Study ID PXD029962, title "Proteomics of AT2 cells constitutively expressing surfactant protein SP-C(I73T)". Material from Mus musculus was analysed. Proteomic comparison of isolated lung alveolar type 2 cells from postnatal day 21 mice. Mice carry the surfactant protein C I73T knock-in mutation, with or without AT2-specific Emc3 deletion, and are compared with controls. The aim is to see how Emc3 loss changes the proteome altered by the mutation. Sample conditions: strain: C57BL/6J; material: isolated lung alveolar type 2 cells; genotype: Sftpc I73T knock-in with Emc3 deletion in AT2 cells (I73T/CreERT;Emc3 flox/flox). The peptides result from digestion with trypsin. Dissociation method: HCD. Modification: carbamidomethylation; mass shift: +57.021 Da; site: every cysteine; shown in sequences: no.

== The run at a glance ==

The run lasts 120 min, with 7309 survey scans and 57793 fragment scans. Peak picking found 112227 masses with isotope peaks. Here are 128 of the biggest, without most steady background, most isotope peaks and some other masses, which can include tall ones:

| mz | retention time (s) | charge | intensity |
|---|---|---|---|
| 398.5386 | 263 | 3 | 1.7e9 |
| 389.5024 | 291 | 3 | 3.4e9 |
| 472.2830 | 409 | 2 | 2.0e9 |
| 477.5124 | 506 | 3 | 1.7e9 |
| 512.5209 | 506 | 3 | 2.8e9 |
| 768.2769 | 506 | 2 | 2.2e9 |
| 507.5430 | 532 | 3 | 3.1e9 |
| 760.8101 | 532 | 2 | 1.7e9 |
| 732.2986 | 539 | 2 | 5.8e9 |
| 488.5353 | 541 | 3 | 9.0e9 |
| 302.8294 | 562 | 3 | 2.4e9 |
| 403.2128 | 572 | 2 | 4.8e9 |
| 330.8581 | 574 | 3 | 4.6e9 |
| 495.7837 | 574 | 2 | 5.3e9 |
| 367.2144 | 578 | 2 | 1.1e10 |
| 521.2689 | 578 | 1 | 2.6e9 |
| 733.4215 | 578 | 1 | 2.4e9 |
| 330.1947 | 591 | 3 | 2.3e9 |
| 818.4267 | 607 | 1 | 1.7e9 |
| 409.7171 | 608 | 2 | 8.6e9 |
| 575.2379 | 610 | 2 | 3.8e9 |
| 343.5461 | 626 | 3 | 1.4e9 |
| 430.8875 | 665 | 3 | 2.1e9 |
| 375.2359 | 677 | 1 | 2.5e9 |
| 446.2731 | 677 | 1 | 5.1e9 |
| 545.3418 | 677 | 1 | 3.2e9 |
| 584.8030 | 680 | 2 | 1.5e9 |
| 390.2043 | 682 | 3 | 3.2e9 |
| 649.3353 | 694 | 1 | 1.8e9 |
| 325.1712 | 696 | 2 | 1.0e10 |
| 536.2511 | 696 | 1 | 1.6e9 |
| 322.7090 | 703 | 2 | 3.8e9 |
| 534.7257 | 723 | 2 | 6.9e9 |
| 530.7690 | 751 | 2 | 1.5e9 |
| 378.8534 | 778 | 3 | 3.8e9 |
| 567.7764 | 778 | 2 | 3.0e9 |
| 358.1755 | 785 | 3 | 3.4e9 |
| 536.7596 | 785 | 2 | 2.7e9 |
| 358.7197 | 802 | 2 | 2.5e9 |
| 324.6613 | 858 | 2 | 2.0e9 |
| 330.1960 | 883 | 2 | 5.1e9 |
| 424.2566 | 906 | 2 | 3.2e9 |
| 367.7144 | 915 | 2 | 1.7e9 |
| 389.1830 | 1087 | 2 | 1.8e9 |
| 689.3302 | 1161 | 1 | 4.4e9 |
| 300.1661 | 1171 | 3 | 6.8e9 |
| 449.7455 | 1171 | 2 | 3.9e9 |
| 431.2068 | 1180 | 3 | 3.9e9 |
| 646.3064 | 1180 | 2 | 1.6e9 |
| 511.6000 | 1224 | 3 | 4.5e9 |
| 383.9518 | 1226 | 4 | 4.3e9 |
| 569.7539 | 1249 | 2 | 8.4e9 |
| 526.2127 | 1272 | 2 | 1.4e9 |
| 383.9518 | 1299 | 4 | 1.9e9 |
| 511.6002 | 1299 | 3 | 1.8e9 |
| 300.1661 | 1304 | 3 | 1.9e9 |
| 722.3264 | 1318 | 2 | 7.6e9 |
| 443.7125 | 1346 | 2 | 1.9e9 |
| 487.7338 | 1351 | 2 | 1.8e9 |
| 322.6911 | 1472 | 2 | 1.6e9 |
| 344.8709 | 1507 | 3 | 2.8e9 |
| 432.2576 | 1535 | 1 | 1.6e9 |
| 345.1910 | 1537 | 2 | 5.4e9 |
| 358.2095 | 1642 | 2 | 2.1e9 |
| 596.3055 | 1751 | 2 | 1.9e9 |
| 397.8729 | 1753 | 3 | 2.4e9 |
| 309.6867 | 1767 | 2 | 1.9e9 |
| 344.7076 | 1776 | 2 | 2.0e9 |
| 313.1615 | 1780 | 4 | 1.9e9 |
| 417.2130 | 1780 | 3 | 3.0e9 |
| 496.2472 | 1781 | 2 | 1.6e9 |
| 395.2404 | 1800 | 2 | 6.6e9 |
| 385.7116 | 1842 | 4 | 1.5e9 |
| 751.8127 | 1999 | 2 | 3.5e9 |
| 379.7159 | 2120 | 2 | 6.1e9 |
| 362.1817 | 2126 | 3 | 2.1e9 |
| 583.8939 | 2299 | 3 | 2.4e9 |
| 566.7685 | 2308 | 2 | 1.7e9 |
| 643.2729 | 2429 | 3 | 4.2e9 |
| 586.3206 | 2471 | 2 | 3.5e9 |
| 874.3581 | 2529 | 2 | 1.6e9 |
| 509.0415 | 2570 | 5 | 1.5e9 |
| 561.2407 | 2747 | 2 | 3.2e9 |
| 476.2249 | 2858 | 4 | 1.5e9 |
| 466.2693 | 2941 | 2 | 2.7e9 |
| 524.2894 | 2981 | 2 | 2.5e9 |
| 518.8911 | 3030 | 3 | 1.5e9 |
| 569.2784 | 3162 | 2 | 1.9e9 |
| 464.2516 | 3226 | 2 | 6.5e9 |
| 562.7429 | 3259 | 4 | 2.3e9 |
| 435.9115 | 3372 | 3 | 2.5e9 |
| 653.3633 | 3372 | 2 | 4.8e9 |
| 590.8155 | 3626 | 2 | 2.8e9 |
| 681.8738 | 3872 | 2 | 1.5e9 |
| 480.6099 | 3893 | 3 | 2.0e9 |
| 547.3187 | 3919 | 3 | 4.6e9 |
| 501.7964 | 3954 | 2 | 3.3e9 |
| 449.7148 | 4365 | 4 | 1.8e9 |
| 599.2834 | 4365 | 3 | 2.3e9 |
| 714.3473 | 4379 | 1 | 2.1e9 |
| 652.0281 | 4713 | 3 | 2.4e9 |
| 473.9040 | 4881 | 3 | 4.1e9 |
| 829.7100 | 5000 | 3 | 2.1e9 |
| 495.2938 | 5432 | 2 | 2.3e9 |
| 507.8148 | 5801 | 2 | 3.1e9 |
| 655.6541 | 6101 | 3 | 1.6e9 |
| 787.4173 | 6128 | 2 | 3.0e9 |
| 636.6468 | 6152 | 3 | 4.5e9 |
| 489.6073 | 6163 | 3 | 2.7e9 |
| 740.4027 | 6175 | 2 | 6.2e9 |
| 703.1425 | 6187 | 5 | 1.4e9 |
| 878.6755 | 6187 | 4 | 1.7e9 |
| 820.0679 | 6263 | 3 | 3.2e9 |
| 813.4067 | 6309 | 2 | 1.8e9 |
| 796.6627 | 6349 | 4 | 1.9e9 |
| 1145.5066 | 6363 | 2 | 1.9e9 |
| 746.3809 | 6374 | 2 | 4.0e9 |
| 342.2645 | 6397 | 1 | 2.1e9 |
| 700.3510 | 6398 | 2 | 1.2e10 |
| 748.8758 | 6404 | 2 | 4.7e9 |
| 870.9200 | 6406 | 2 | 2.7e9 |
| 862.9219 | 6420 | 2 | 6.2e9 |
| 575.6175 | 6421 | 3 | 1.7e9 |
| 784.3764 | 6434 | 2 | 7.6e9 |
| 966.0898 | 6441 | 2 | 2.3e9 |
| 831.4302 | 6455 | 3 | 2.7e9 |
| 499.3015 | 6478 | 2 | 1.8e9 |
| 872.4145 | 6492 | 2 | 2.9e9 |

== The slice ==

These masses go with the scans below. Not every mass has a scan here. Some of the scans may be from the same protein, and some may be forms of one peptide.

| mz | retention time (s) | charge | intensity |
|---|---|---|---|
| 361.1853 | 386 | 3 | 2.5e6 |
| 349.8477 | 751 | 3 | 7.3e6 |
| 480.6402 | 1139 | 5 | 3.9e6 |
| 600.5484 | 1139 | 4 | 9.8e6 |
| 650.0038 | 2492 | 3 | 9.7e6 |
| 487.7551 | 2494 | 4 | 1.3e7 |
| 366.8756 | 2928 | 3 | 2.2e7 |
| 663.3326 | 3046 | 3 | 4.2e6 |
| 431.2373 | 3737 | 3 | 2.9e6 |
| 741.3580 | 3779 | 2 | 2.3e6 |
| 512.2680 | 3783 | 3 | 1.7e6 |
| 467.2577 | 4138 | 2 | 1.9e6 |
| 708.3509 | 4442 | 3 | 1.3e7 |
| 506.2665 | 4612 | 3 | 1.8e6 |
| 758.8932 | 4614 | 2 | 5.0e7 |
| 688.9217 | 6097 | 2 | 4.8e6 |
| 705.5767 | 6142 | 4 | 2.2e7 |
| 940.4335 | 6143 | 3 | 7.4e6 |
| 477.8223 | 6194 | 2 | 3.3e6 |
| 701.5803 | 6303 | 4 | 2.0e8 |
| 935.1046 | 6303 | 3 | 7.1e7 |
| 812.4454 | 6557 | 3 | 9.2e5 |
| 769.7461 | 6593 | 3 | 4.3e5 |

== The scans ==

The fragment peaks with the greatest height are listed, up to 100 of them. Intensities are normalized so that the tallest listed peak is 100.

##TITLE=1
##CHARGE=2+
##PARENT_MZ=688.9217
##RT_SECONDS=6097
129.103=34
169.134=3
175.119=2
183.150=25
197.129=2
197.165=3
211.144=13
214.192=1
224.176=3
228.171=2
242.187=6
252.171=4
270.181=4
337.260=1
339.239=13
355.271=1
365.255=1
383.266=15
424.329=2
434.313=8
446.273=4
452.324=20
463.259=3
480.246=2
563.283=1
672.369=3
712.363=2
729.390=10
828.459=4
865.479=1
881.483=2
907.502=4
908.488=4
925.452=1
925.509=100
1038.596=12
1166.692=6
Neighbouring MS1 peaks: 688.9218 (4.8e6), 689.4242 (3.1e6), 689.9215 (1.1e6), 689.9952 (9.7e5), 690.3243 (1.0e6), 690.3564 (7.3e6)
Peak identities:
y9+	925.509
a2+	183.150
b4+	452.324
b3+	339.239
b2+	211.144
y10+	1038.596
y7+	729.390
b4-H2O+	434.313
int(IK)	242.187
y11+	1166.692
y4+	446.273
y8+	828.459
y9-NH3+	908.488
y9-H2O+	907.502
y6+	672.369
y9++	463.259
int(PV-CO)	169.134
a4+	424.329
y1+	175.119
int(PVGPE)	480.246
y7-NH3+	712.363
int(PV)	197.129
int(IKI)	355.271
int(IK-CO)	214.192
Possible identities:
- PIKIPVGPETLGR [99%]

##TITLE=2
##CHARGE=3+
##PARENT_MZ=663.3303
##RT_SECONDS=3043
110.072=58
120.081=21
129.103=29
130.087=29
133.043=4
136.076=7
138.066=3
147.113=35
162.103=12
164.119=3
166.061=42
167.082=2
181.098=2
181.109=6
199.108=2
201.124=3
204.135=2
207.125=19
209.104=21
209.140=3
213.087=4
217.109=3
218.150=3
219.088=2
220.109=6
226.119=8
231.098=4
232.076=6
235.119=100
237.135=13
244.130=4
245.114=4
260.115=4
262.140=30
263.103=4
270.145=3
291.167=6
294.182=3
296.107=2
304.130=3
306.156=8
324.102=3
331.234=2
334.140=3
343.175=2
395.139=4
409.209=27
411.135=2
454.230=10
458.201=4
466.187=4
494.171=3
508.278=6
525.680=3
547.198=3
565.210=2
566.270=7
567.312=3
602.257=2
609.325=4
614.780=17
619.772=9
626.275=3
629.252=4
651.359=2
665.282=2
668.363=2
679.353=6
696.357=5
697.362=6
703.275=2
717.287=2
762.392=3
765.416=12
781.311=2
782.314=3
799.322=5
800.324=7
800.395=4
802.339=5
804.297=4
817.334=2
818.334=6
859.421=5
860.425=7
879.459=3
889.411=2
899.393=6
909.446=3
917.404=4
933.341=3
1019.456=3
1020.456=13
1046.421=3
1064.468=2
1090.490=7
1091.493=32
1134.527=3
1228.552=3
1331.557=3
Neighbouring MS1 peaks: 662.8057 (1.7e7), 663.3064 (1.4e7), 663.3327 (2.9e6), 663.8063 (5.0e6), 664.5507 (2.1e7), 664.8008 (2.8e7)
Peak identities:
imm H	110.072
y1+	147.113
y1-H2O+	129.103
y1-NH3+	130.087
b2+	209.104
y7+	765.416
y4+	454.230
imm Y	136.076
b6+	566.270
a2+	181.109
y3+	291.167
b7+	679.353
b8-H2O+	762.392
y5+	567.312
b9+	909.446
y8+	879.459
a7+	651.359
y2+	204.135
y6+	668.363
Possible identities:
- AHSVNGITEEANPTIYSGK [99%]

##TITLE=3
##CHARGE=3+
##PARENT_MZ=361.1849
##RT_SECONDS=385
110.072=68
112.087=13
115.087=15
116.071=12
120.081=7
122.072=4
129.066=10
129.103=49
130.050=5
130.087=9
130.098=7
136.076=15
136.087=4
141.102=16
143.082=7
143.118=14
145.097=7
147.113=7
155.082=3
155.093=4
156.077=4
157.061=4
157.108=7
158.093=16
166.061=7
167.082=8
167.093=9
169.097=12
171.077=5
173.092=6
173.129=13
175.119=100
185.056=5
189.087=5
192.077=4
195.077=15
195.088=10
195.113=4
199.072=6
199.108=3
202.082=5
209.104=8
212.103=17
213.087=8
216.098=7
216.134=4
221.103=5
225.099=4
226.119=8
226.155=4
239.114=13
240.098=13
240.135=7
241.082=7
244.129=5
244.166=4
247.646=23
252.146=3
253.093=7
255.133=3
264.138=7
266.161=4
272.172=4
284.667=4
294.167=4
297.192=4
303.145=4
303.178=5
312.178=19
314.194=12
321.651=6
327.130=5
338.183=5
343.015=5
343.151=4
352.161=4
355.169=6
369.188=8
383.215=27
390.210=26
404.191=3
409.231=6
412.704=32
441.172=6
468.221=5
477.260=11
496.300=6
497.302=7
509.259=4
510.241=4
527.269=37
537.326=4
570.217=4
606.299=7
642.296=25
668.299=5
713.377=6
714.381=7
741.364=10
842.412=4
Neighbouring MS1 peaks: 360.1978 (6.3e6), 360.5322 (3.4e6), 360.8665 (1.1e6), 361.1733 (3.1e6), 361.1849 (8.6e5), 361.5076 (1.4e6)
Peak identities:
y1+	175.119
imm H	110.072
y4+	527.269
y7-H2O++	412.704
y3+	390.210
y5+	642.296
a2+	141.102
y1-NH3+	158.093
imm R-NH3	112.087
b2+	169.097
y6+	741.364
int(AAT-H2O)	226.119
y4++	264.138
y1-H2O+	157.108
b3+	240.135
y5++	321.651
y2+	303.178
int(AAT)	244.129
y7+	842.412
y4-H2O+	509.259
int(VDH)	352.161
y4-NH3+	510.241
y4-H2O++	255.133
Possible identities:
- PAATVDHSQR [99%]

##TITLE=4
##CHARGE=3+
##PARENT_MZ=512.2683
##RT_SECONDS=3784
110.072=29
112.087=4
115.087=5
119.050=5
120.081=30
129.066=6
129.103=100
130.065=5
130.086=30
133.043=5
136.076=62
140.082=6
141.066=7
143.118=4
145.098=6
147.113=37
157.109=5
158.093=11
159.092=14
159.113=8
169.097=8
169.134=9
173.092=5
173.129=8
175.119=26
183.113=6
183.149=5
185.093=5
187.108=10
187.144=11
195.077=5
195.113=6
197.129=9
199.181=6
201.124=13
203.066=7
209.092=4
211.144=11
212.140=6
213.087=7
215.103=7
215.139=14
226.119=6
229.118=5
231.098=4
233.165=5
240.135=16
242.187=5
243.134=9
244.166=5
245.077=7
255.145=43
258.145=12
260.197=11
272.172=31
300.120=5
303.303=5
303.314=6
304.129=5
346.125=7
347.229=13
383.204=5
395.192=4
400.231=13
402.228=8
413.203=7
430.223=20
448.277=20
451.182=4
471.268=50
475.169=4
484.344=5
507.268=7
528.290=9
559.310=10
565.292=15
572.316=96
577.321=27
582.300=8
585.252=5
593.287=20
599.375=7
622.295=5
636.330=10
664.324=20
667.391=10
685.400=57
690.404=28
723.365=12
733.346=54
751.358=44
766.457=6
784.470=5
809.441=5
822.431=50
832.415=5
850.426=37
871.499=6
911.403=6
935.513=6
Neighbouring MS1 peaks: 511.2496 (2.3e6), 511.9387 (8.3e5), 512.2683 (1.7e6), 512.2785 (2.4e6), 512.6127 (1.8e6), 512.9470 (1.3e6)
Peak identities:
y1-H2O+	129.103
y1+	147.113
y1-NH3+	130.086
y6+	690.404
y5+	577.321
y4+	448.277
b2-H2O+	240.135
y3+	347.229
b2+	258.145
y2+	260.197
y5-H2O+	559.310
y2-H2O+	242.187
b5-H2O+	585.252
Possible identities:
- Q(deam)KTEDELLETSLK [75%]

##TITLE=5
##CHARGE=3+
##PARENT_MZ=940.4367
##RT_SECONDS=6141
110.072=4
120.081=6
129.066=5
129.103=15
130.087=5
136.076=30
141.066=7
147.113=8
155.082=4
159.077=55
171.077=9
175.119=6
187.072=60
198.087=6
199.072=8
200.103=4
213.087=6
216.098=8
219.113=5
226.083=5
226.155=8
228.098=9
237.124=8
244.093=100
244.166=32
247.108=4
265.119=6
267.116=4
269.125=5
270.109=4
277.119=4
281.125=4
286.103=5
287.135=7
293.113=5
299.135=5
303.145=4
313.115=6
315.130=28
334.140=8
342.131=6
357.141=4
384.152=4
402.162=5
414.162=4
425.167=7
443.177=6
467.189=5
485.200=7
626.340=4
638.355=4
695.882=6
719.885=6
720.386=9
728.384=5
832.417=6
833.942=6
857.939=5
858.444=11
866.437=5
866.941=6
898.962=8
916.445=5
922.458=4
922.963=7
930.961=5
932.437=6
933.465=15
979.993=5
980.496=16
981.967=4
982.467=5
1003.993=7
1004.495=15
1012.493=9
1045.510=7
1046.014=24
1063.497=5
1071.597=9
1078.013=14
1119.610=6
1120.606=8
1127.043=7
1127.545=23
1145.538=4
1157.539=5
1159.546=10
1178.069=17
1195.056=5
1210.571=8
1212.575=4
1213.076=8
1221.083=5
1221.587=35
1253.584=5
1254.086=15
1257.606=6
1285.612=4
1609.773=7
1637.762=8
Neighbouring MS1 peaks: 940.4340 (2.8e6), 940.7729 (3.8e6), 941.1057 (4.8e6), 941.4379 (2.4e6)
Peak identities:
b3+	244.093
b2+	187.072
a2+	159.077
y2+	244.166
imm Y	136.076
b4+	315.130
y1-H2O+	129.103
y16++ 13C	1004.495
y14++ 13C	858.444
y12++ 13C	720.386
y1+	147.113
a3+	216.098
y2-H2O+	226.155
b6-H2O+	485.200
y16++	1003.993
a4+	287.135
y15++ 13C	922.963
imm F	120.081
y12++	719.885
y14++	857.939
b3-H2O+	226.083
y1-NH3+	130.087
b5+	402.162
int(AGA)	200.103
b5-H2O+	384.152
y15++	922.458
y11++	638.355
Possible identities:
- DAGASTYM(ox)YEFEYRPSFVSAMRPK [99%]

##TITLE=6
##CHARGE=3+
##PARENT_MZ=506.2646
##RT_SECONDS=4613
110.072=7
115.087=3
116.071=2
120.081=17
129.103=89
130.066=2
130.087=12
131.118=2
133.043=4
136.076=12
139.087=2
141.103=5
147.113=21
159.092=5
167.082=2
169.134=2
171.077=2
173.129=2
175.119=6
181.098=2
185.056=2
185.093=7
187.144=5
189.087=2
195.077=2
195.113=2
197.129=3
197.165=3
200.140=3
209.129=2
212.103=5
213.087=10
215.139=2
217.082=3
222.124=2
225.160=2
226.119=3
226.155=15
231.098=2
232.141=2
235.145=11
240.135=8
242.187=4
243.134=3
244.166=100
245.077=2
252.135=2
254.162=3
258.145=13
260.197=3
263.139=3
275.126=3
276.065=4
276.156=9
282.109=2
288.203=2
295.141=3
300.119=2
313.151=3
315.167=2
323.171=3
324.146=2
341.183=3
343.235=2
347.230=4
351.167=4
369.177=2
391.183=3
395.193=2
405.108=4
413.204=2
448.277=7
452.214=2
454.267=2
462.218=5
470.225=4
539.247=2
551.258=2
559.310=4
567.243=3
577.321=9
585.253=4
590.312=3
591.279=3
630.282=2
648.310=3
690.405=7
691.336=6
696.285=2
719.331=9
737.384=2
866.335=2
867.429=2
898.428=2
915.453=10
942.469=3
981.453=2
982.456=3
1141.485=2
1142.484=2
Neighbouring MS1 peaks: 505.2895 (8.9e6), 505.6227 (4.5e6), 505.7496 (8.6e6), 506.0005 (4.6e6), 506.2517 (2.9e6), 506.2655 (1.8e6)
Peak identities:
y1-H2O+	129.103
y1+	147.113
y1-NH3+	130.087
y5+	577.321
b2+	240.135
y4+	448.277
y6+	690.405
b8-NH3++	462.218
b4+	470.225
y5-H2O+	559.310
y2-H2O+	242.187
b5+	585.253
y3+	347.230
b3-H2O+	323.171
b3+	341.183
y2+	260.197
b5-H2O+	567.243
b4-H2O+	452.214
b2-H2O+	222.124
b6-H2O+	696.285
Possible identities:
- (pyro)-QKTEDELLETSLK [99%]

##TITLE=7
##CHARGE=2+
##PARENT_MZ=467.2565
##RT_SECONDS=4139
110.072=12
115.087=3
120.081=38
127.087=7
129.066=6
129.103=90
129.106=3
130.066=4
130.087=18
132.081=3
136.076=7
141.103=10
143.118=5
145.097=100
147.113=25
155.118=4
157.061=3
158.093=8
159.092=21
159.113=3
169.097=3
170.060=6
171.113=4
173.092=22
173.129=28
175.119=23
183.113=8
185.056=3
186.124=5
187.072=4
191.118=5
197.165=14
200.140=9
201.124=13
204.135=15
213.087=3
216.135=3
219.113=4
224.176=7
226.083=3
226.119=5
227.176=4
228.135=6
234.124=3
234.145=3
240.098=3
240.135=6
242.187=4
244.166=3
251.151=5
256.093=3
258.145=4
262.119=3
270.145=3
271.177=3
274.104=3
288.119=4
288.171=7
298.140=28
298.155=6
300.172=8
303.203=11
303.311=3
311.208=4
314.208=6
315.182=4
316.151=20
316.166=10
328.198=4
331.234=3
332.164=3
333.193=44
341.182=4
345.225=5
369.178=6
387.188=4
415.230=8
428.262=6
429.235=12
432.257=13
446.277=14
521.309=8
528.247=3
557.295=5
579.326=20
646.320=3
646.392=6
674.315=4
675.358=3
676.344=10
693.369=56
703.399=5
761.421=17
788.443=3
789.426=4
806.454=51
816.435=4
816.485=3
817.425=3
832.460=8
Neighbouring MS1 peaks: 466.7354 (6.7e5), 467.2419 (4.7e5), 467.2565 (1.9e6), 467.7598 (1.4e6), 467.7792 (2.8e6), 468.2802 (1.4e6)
Peak identities:
a2+	145.097
y1-H2O+	129.103
y2+	333.193
int(N(deam)SL-H2O)	298.140
y1+	147.113
b2+	173.092
imm W	159.092
int(N(deam)SL)	316.151
y1-NH3+	130.087
y6+	761.421
y3+	446.277
int(N(deam)SLL)	429.235
y2-NH3+	316.166
y7+	832.460
y5+	646.392
int(SLL)	314.208
int(AN(deam)SL)	387.188
b3+	288.119
y2-H2O+	315.182
int(AN(deam)S-H2O)	256.093
int(AN(deam)S)	274.104
Possible identities:
- TAN(deam)SLLWK [99%]

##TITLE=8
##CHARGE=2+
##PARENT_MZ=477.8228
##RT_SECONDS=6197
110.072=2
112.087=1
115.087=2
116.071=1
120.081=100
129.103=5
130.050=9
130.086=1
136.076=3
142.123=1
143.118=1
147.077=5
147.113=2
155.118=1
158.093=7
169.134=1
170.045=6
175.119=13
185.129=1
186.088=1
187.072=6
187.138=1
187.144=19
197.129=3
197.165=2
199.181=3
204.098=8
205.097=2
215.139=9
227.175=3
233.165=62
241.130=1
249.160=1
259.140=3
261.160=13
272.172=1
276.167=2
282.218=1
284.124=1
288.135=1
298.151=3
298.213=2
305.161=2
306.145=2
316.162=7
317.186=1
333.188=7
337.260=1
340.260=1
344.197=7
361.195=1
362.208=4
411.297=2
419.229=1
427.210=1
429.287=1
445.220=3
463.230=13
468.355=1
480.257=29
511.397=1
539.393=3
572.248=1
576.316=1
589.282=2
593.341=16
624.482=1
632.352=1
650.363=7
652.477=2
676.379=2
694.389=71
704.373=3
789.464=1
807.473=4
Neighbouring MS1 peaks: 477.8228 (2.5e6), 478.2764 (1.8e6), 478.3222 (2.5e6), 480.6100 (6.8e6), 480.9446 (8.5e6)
Peak identities:
y1-NH3+	130.050
y2+	204.098
y2-NH3+	187.072
y1+	147.077
b5+	539.393
b6+	652.477
a6+	624.482
b3-H2O+	337.260
b4+	468.355
y2-H2O+	186.088
a5+	511.397
Possible identities:
- KLLLAIVGQ [90%]
Another precursor seems to contribute: FITIFGTR, charge 2, m/z 477.78; its peaks: y1+ 175.119, b2+ 261.160, y2+ 276.167, y3+ 333.188, b3+ 362.208, y4+ 480.257, y5+ 593.341, y6+ 694.389, y7+ 807.473

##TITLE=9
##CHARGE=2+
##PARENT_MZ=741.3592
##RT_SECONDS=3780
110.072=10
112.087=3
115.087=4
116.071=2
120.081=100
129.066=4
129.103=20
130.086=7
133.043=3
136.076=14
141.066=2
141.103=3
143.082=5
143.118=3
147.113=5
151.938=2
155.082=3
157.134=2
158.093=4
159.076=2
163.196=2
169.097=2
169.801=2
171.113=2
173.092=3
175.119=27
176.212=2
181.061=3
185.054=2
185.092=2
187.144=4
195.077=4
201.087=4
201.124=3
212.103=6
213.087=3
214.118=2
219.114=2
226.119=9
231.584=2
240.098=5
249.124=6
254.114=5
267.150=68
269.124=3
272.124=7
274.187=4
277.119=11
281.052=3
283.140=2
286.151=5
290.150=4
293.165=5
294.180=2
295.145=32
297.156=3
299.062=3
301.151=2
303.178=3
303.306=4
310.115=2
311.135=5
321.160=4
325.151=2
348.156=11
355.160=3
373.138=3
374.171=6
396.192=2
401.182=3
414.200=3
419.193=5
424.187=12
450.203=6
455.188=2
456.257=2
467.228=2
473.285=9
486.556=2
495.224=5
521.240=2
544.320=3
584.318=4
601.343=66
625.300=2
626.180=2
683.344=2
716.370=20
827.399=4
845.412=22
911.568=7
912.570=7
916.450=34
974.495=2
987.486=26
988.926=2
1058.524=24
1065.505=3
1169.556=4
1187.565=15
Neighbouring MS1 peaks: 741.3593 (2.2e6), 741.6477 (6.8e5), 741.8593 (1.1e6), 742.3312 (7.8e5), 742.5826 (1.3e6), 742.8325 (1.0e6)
Peak identities:
imm F	120.081
a2+	267.150
y6+	601.343
y9+	916.450
b2+	295.145
y1+	175.119
y10+	987.486
y11+	1058.524
y8+	845.412
y7+	716.370
y12+	1187.565
b3+	424.187
int(FE)	277.119
int(FEA)	348.156
y4+	473.285
int(EAA)	272.124
int(FE-CO)	249.124
int(FEAA)	419.193
b4+	495.224
int(AA)	143.082
y2-NH3+	286.151
int(EAA-H2O)	254.114
int(EA)	201.087
int(GA)	129.066
int(AA-CO)	115.087
y8-H2O+	827.399
y6-NH3+	584.318
y12-H2O+	1169.556
y1-NH3+	158.093
int(EA-CO)	173.092
y5+	544.320
int(GL-CO)	143.118
imm R-NH3	112.087
int(AEDG)	373.138
y2+	303.178
int(GL)	171.113
a3+	396.192
y4-NH3+	456.257
a4+	467.228
int(AAA)	214.118
Possible identities:
- FFEAAAEDGAGLQR [99%]

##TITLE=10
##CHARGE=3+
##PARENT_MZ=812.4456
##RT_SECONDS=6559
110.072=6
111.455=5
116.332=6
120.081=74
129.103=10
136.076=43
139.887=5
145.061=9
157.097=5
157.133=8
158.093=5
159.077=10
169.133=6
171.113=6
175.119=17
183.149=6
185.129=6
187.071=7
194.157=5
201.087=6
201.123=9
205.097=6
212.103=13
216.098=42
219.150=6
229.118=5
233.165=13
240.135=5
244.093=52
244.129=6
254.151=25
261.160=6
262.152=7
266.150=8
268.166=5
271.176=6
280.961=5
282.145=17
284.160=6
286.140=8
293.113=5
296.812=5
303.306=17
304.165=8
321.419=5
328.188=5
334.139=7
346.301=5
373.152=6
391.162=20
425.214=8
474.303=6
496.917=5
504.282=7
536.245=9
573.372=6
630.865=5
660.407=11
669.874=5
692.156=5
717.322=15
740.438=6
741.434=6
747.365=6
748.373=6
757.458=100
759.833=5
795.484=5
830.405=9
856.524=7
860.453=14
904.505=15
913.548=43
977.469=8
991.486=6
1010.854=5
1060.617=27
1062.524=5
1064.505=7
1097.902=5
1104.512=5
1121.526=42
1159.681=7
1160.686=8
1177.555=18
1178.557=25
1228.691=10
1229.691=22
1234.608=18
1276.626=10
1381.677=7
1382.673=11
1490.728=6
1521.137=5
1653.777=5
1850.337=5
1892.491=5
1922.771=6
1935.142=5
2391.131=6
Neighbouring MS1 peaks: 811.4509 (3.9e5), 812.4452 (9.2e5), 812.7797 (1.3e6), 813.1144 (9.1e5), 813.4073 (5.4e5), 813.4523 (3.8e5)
Peak identities:
y7+	757.458
imm F	120.081
y9+	913.548
y10+	1060.617
b10+ 13C	1178.557
int(GVP)	254.151
int(FQD)	391.162
b10+	1177.555
y1+	175.119
b7+	860.453
y6+	660.407
b11+	1276.626
int(VFG)	304.165
y11+ 13C	1160.686
int(VPS-H2O)	266.150
int(ADV)	286.140
y2+	262.152
b4+	504.282
y8+	856.524
y11+	1159.681
b8+	991.486
y4+	474.303
y5+	573.372
int(VPS)	284.160
b2+	244.129
b6+	747.365
y1-NH3+	158.093
b9+	1062.524
Possible identities:
- KDLFQDLMADVVFGVPSVIVSR [90%]

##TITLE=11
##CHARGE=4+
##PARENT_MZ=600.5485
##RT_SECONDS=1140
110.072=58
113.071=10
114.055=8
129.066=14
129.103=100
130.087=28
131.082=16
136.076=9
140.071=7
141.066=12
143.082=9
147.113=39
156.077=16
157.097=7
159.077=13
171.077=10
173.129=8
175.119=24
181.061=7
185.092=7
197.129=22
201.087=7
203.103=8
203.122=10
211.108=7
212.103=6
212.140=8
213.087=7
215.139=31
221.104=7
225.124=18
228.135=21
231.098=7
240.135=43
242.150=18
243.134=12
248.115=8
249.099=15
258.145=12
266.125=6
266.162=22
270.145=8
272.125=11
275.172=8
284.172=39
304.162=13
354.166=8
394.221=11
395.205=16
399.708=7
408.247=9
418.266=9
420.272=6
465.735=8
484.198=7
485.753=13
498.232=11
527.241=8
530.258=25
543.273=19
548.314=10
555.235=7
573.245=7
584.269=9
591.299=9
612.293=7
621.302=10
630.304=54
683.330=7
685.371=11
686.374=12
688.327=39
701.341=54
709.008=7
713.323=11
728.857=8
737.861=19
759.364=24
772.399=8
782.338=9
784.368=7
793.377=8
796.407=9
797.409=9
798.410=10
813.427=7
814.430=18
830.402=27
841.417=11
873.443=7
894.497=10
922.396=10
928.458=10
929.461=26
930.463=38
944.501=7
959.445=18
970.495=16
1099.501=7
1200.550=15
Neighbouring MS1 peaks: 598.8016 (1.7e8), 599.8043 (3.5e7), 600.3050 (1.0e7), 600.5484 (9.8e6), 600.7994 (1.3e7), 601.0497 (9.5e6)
Peak identities:
y1-H2O+	129.103
imm H	110.072
y5+	630.304
y6+	701.341
b3-H2O+	240.135
y2+	284.172
y1+	147.113
y1-NH3+	130.087
y2-H2O+	266.162
y4+	543.273
y7+	814.430
a2+	131.082
b9+	970.495
y3-NH3+	395.205
b2+	159.077
b2-H2O+	141.066
b3+	258.145
int(PREDSQ)	713.323
int(PRED)	498.232
y3-H2O+	394.221
y7-H2O+ 13C	797.409
y7-H2O+	796.407
b14++	793.377
int(SMQH)	484.198
y5-H2O+	612.293
b14-H2O++	784.368
y6-H2O+	683.330
Possible identities:
- GTVQTEEKPREDSQLASMQHK [99%]

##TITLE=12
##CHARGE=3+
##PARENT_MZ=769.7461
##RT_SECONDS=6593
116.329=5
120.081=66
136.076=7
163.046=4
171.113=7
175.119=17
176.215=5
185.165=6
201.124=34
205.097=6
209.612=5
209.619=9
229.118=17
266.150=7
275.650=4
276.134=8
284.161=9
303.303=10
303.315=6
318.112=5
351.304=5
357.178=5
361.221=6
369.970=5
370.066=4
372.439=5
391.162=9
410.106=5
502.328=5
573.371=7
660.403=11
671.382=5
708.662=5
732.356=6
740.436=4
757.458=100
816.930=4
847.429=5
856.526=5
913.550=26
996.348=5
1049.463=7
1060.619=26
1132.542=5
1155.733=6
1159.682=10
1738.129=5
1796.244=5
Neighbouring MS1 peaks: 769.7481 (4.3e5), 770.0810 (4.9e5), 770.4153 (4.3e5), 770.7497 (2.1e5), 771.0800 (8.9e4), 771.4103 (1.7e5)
Against scan 10, this peptide measures about 128.10 Da lighter. Shared peaks include that scan's y1+, y5+, y6+, y7+, y8+, y9+, y10+ and y11+. Shifted by that mass: scan 10's b7+ to 732.356 (b6+ here), b10+ to 1049.463 (b9+ here).
Peak identities:
y7+	757.458
imm F	120.081
a2+	201.124
y9+	913.550
y10+	1060.619
y1+	175.119
b2+	229.118
y6+	660.403
y11+	1159.682
int(VPS)	284.161
int(FQD)	391.162
int(FQ)	276.134
y5+	573.371
int(VPS-H2O)	266.150
b9+	1049.463
b6+	732.356
y3+	361.221
int(FG)	205.097
int(MAD)	318.112
int(QDL)	357.178
y8+	856.526
y7-NH3+	740.436
Possible identities:
- DLFQDLMADVVFGVPSVIVSR [99%]

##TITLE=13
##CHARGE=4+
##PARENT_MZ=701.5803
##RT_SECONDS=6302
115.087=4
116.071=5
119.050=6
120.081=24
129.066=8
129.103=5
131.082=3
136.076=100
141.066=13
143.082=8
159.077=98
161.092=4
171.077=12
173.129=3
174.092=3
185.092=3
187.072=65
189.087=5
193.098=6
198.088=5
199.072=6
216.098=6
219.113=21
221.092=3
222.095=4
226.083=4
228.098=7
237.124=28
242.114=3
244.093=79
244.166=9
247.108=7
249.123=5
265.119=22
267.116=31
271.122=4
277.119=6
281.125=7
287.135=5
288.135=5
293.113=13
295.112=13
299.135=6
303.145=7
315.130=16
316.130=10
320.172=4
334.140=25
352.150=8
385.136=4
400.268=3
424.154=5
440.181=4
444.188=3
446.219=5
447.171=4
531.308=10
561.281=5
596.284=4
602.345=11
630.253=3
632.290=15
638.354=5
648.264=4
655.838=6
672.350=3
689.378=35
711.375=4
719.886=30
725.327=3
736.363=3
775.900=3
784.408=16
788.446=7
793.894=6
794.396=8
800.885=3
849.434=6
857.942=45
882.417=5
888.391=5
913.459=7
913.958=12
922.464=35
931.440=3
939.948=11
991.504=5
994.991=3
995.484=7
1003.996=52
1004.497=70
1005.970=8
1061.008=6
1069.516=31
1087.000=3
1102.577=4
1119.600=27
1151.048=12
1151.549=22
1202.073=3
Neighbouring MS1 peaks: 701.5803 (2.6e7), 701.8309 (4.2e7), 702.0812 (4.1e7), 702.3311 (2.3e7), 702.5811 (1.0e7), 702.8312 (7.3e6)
Against scan 5, the neutral mass is about 16.00 Da lighter. The peaks in common include that scan's b3+, b4+, y2+, y11++, y12++, y14++, y15++ and y16++.
Peak identities:
imm Y	136.076
a2+	159.077
b3+	244.093
y16++ 13C	1004.497
b2+	187.072
y16++	1003.996
y14++	857.942
y6+	689.378
y15++	922.464
int(YM-CO)	267.116
y17++	1069.516
y12++	719.886
int(TY-CO)	237.124
y10+	1119.600
int(STY-H2O)	334.140
imm F	120.081
int(TY)	265.119
y18++ 13C	1151.549
b4+	315.130
y13++	784.408
int(YM)	295.112
int(YE)	293.113
int(ST-H2O)	171.077
y15-NH3++	913.958
y18++	1151.048
y5+	602.345
y4+	531.308
y2+	244.166
int(STY)	352.150
int(AG)	129.066
y16-NH3++	995.484
y15-H2O++	913.459
y7+	788.446
int(TY-H2O)	247.108
int(EF)	277.119
y14-NH3++	849.434
a3+	216.098
y17-NH3++	1061.008
int(EF-CO)	249.123
a4+	287.135
int(MYE)	424.154
y11++	638.354
y1-H2O+	129.103
int(SAMR)	446.219
int(ST)	189.087
y10-NH3+	1102.577
int(YEF)	440.181
int(FEYR)	596.284
int(ST-CO)	161.092
b7-H2O+	648.264
y12-NH3++	711.375
int(YR)	320.172
b3-H2O+	226.083
y3+	400.268
int(PS)	185.092
y6-NH3+	672.350
y16-H2O++	994.991
y13-NH3++	775.900
Possible identities:
- DAGASTYMYEFEYRPSFVSAMRPK [99%]

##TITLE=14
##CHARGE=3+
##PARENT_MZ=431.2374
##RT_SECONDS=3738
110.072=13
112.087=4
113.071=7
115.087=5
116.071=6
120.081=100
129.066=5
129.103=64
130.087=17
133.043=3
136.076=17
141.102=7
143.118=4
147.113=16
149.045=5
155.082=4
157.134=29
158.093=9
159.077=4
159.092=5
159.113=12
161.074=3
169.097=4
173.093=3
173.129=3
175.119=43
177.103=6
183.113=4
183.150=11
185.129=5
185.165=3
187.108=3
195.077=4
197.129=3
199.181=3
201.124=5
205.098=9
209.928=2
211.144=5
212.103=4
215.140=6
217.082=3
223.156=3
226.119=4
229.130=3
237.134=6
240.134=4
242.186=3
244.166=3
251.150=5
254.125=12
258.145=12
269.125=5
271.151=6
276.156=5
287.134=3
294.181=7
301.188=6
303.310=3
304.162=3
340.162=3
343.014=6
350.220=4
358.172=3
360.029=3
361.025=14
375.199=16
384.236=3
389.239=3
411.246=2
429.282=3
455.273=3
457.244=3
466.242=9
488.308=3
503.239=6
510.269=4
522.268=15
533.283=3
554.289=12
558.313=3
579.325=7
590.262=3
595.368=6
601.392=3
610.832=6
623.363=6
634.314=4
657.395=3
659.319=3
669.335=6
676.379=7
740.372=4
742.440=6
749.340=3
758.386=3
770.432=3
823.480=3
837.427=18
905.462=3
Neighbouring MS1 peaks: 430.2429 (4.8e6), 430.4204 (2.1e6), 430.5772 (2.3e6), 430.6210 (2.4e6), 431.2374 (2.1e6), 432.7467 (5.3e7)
Peak identities:
imm F	120.081
y1+	175.119
a2+	157.134
y7+	837.427
y3+	375.199
y4+	522.268
y9++	554.289
y1-NH3+	158.093
a7+	742.440
b6+	623.363
a6+	595.368
y10++	610.832
y5+	669.335
b2+	185.129
y6+	740.372
imm R-NH3	112.087
b4+	455.273
y3-NH3+	358.172
y2+	304.162
int(LNR)	384.236
b7+	770.432
y2-NH3+	287.134
Possible identities:
- ALNRPAFFAER [99%]

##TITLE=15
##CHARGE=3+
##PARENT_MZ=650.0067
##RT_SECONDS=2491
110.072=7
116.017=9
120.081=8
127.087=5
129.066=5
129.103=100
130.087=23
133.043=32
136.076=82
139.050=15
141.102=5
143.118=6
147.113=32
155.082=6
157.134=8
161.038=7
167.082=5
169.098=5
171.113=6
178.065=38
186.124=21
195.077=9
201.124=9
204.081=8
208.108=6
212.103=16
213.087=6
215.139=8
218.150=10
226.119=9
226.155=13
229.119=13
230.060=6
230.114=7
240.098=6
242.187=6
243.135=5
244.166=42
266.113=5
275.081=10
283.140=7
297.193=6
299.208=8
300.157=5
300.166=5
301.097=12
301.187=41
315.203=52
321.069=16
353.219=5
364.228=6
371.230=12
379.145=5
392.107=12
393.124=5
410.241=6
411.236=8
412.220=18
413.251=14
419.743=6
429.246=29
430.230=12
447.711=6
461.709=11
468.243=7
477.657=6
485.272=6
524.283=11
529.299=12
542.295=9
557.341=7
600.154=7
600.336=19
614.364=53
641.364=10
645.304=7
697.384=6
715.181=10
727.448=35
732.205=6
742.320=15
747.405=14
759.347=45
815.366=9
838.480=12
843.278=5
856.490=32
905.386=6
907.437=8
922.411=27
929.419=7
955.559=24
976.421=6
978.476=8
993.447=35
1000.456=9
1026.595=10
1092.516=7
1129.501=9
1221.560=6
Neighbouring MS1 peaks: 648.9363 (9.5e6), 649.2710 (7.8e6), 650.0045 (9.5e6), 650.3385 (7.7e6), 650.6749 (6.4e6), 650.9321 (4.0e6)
Peak identities:
y1-H2O+	129.103
imm Y	136.076
y6+	614.364
y3+	315.203
b6+	759.347
b8+	993.447
y7+	727.448
y8+	856.490
y1+	147.113
imm C(cam)	133.043
y4+	429.246
b7+	922.411
y9+	955.559
y1-NH3+	130.087
int(GK)	186.124
y4-NH3+	412.220
int(NP)	212.103
b6-NH3+	742.320
int(LGKN)	413.251
int(VE)	229.119
y8-H2O+	838.480
b3+	371.230
b7++	461.709
y10+	1026.595
int(NC)	275.081
y2+	218.150
y2-NH3+	201.124
int(LGK)	299.208
int(LE-CO)	215.139
y4-H2O+	411.236
b4-NH3+	468.243
y5+	557.341
int(NPA)	283.140
b5+	645.304
b9+	1092.516
int(AV-CO)	143.118
b8-NH3+	976.421
y7++	364.228
int(AV)	171.113
y8-H2O++	419.743
b7-NH3+	905.386
b2+	242.187
b10+	1221.560
y3-H2O+	297.193
b4+	485.272
int(GKN)	300.166
int(PA-CO)	141.102
b3-H2O+	353.219
int(LE)	243.135
int(AVE)	300.157
int(PA)	169.098
Possible identities:
- KLENCNYAVELGKNPAK [99%]

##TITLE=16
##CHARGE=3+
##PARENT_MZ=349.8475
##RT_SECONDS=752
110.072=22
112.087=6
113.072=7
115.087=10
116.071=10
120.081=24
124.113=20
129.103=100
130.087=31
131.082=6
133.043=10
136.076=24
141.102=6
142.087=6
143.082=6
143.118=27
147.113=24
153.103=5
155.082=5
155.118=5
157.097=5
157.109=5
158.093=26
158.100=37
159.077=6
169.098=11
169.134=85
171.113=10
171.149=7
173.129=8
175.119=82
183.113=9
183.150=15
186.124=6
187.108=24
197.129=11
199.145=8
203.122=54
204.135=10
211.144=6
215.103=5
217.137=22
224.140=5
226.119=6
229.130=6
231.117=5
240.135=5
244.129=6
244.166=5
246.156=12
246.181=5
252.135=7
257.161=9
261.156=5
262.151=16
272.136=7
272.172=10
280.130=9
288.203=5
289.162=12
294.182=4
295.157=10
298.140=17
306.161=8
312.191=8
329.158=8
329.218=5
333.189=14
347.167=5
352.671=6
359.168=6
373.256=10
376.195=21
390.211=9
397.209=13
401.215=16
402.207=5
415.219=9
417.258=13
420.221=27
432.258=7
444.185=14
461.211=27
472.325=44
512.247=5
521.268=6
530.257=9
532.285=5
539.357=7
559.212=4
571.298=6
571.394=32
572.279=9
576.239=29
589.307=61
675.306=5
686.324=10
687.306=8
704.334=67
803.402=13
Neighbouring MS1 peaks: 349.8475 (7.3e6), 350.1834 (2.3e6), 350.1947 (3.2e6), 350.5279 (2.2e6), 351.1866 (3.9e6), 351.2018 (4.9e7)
Peak identities:
y1-H2O+	129.103
y6+	704.334
y5+	589.307
y1-NH3+	130.087
y1+	147.113
a2+	217.137
int(DGDR)	444.185
y3+	417.258
y7+	803.402
y5++	295.157
y6-H2O+	686.324
y5-NH3+	572.279
y6-NH3+	687.306
int(GDR)	329.158
y5-H2O+	571.298
imm R-NH3	112.087
y6++	352.671
y2-NH3+	244.129
y2++	131.082
y7++	402.207
y4+	532.285
y2+	261.156
Possible identities:
- LMVDGDRNK [99%]

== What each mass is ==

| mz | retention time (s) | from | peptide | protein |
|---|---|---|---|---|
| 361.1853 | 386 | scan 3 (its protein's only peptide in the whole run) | PAATVDHSQR | Cnot7 (rests on one peptide) |
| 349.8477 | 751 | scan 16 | LMVDGDRNK | Pls3 |
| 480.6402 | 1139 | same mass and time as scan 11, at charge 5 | GTVQTEEKPREDSQLASMQHK | Map4 |
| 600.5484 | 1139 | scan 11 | GTVQTEEKPREDSQLASMQHK | Map4 |
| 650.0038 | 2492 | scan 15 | KLENCNYAVELGKNPAK | Pls3 |
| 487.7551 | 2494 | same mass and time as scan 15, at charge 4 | KLENCNYAVELGKNPAK | Pls3 |
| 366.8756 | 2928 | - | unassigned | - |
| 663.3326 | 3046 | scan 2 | AHSVNGITEEANPTIYSGK | Csde1 |
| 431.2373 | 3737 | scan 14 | ALNRPAFFAER | Anxa7 |
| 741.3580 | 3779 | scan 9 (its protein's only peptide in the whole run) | FFEAAAEDGAGLQR | Misp3 (rests on one peptide) |
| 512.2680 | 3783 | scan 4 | Q(deam)KTEDELLETSLK (uncertain) | Ces1d, if the peptide is right |
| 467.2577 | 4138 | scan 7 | TAN(deam)SLLWK | Ces1d |
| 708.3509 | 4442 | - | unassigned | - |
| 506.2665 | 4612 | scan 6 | (pyro)-QKTEDELLETSLK | Ces1d |
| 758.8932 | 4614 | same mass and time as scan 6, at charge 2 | (pyro)-QKTEDELLETSLK | Ces1d |
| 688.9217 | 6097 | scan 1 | PIKIPVGPETLGR | Atp5f1b |
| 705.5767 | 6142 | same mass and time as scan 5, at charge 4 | DAGASTYM(ox)YEFEYRPSFVSAMRPK | Ces1d |
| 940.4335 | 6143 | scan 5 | DAGASTYM(ox)YEFEYRPSFVSAMRPK | Ces1d |
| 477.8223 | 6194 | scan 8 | KLLLAIVGQ | Anxa7 |
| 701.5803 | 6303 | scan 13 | DAGASTYMYEFEYRPSFVSAMRPK | Ces1d |
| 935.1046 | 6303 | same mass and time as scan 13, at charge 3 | DAGASTYMYEFEYRPSFVSAMRPK | Ces1d |
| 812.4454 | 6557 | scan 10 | KDLFQDLMADVVFGVPSVIVSR | Ces1d |
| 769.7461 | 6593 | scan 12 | DLFQDLMADVVFGVPSVIVSR | Ces1d |

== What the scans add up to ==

- Scans 5, 6, 7, 10, 12 and 13: 5 peptides of Carboxylesterase 1D (Ces1d, Q8VCT4). These scans cover residues 287-299, 375-382, 412-433 and 437-460 of its 565 residues. Scan 4 may belong here too.
- Scans 8 and 14: 2 peptides of Annexin A7 (Anxa7, Q07076). These scans cover residues 389-399 and 455-463 of its 463 residues.
- Scans 15 and 16: 2 peptides of Plastin-3 (Pls3, Q99K51). These scans cover residues 60-68 and 459-475 of its 630 residues.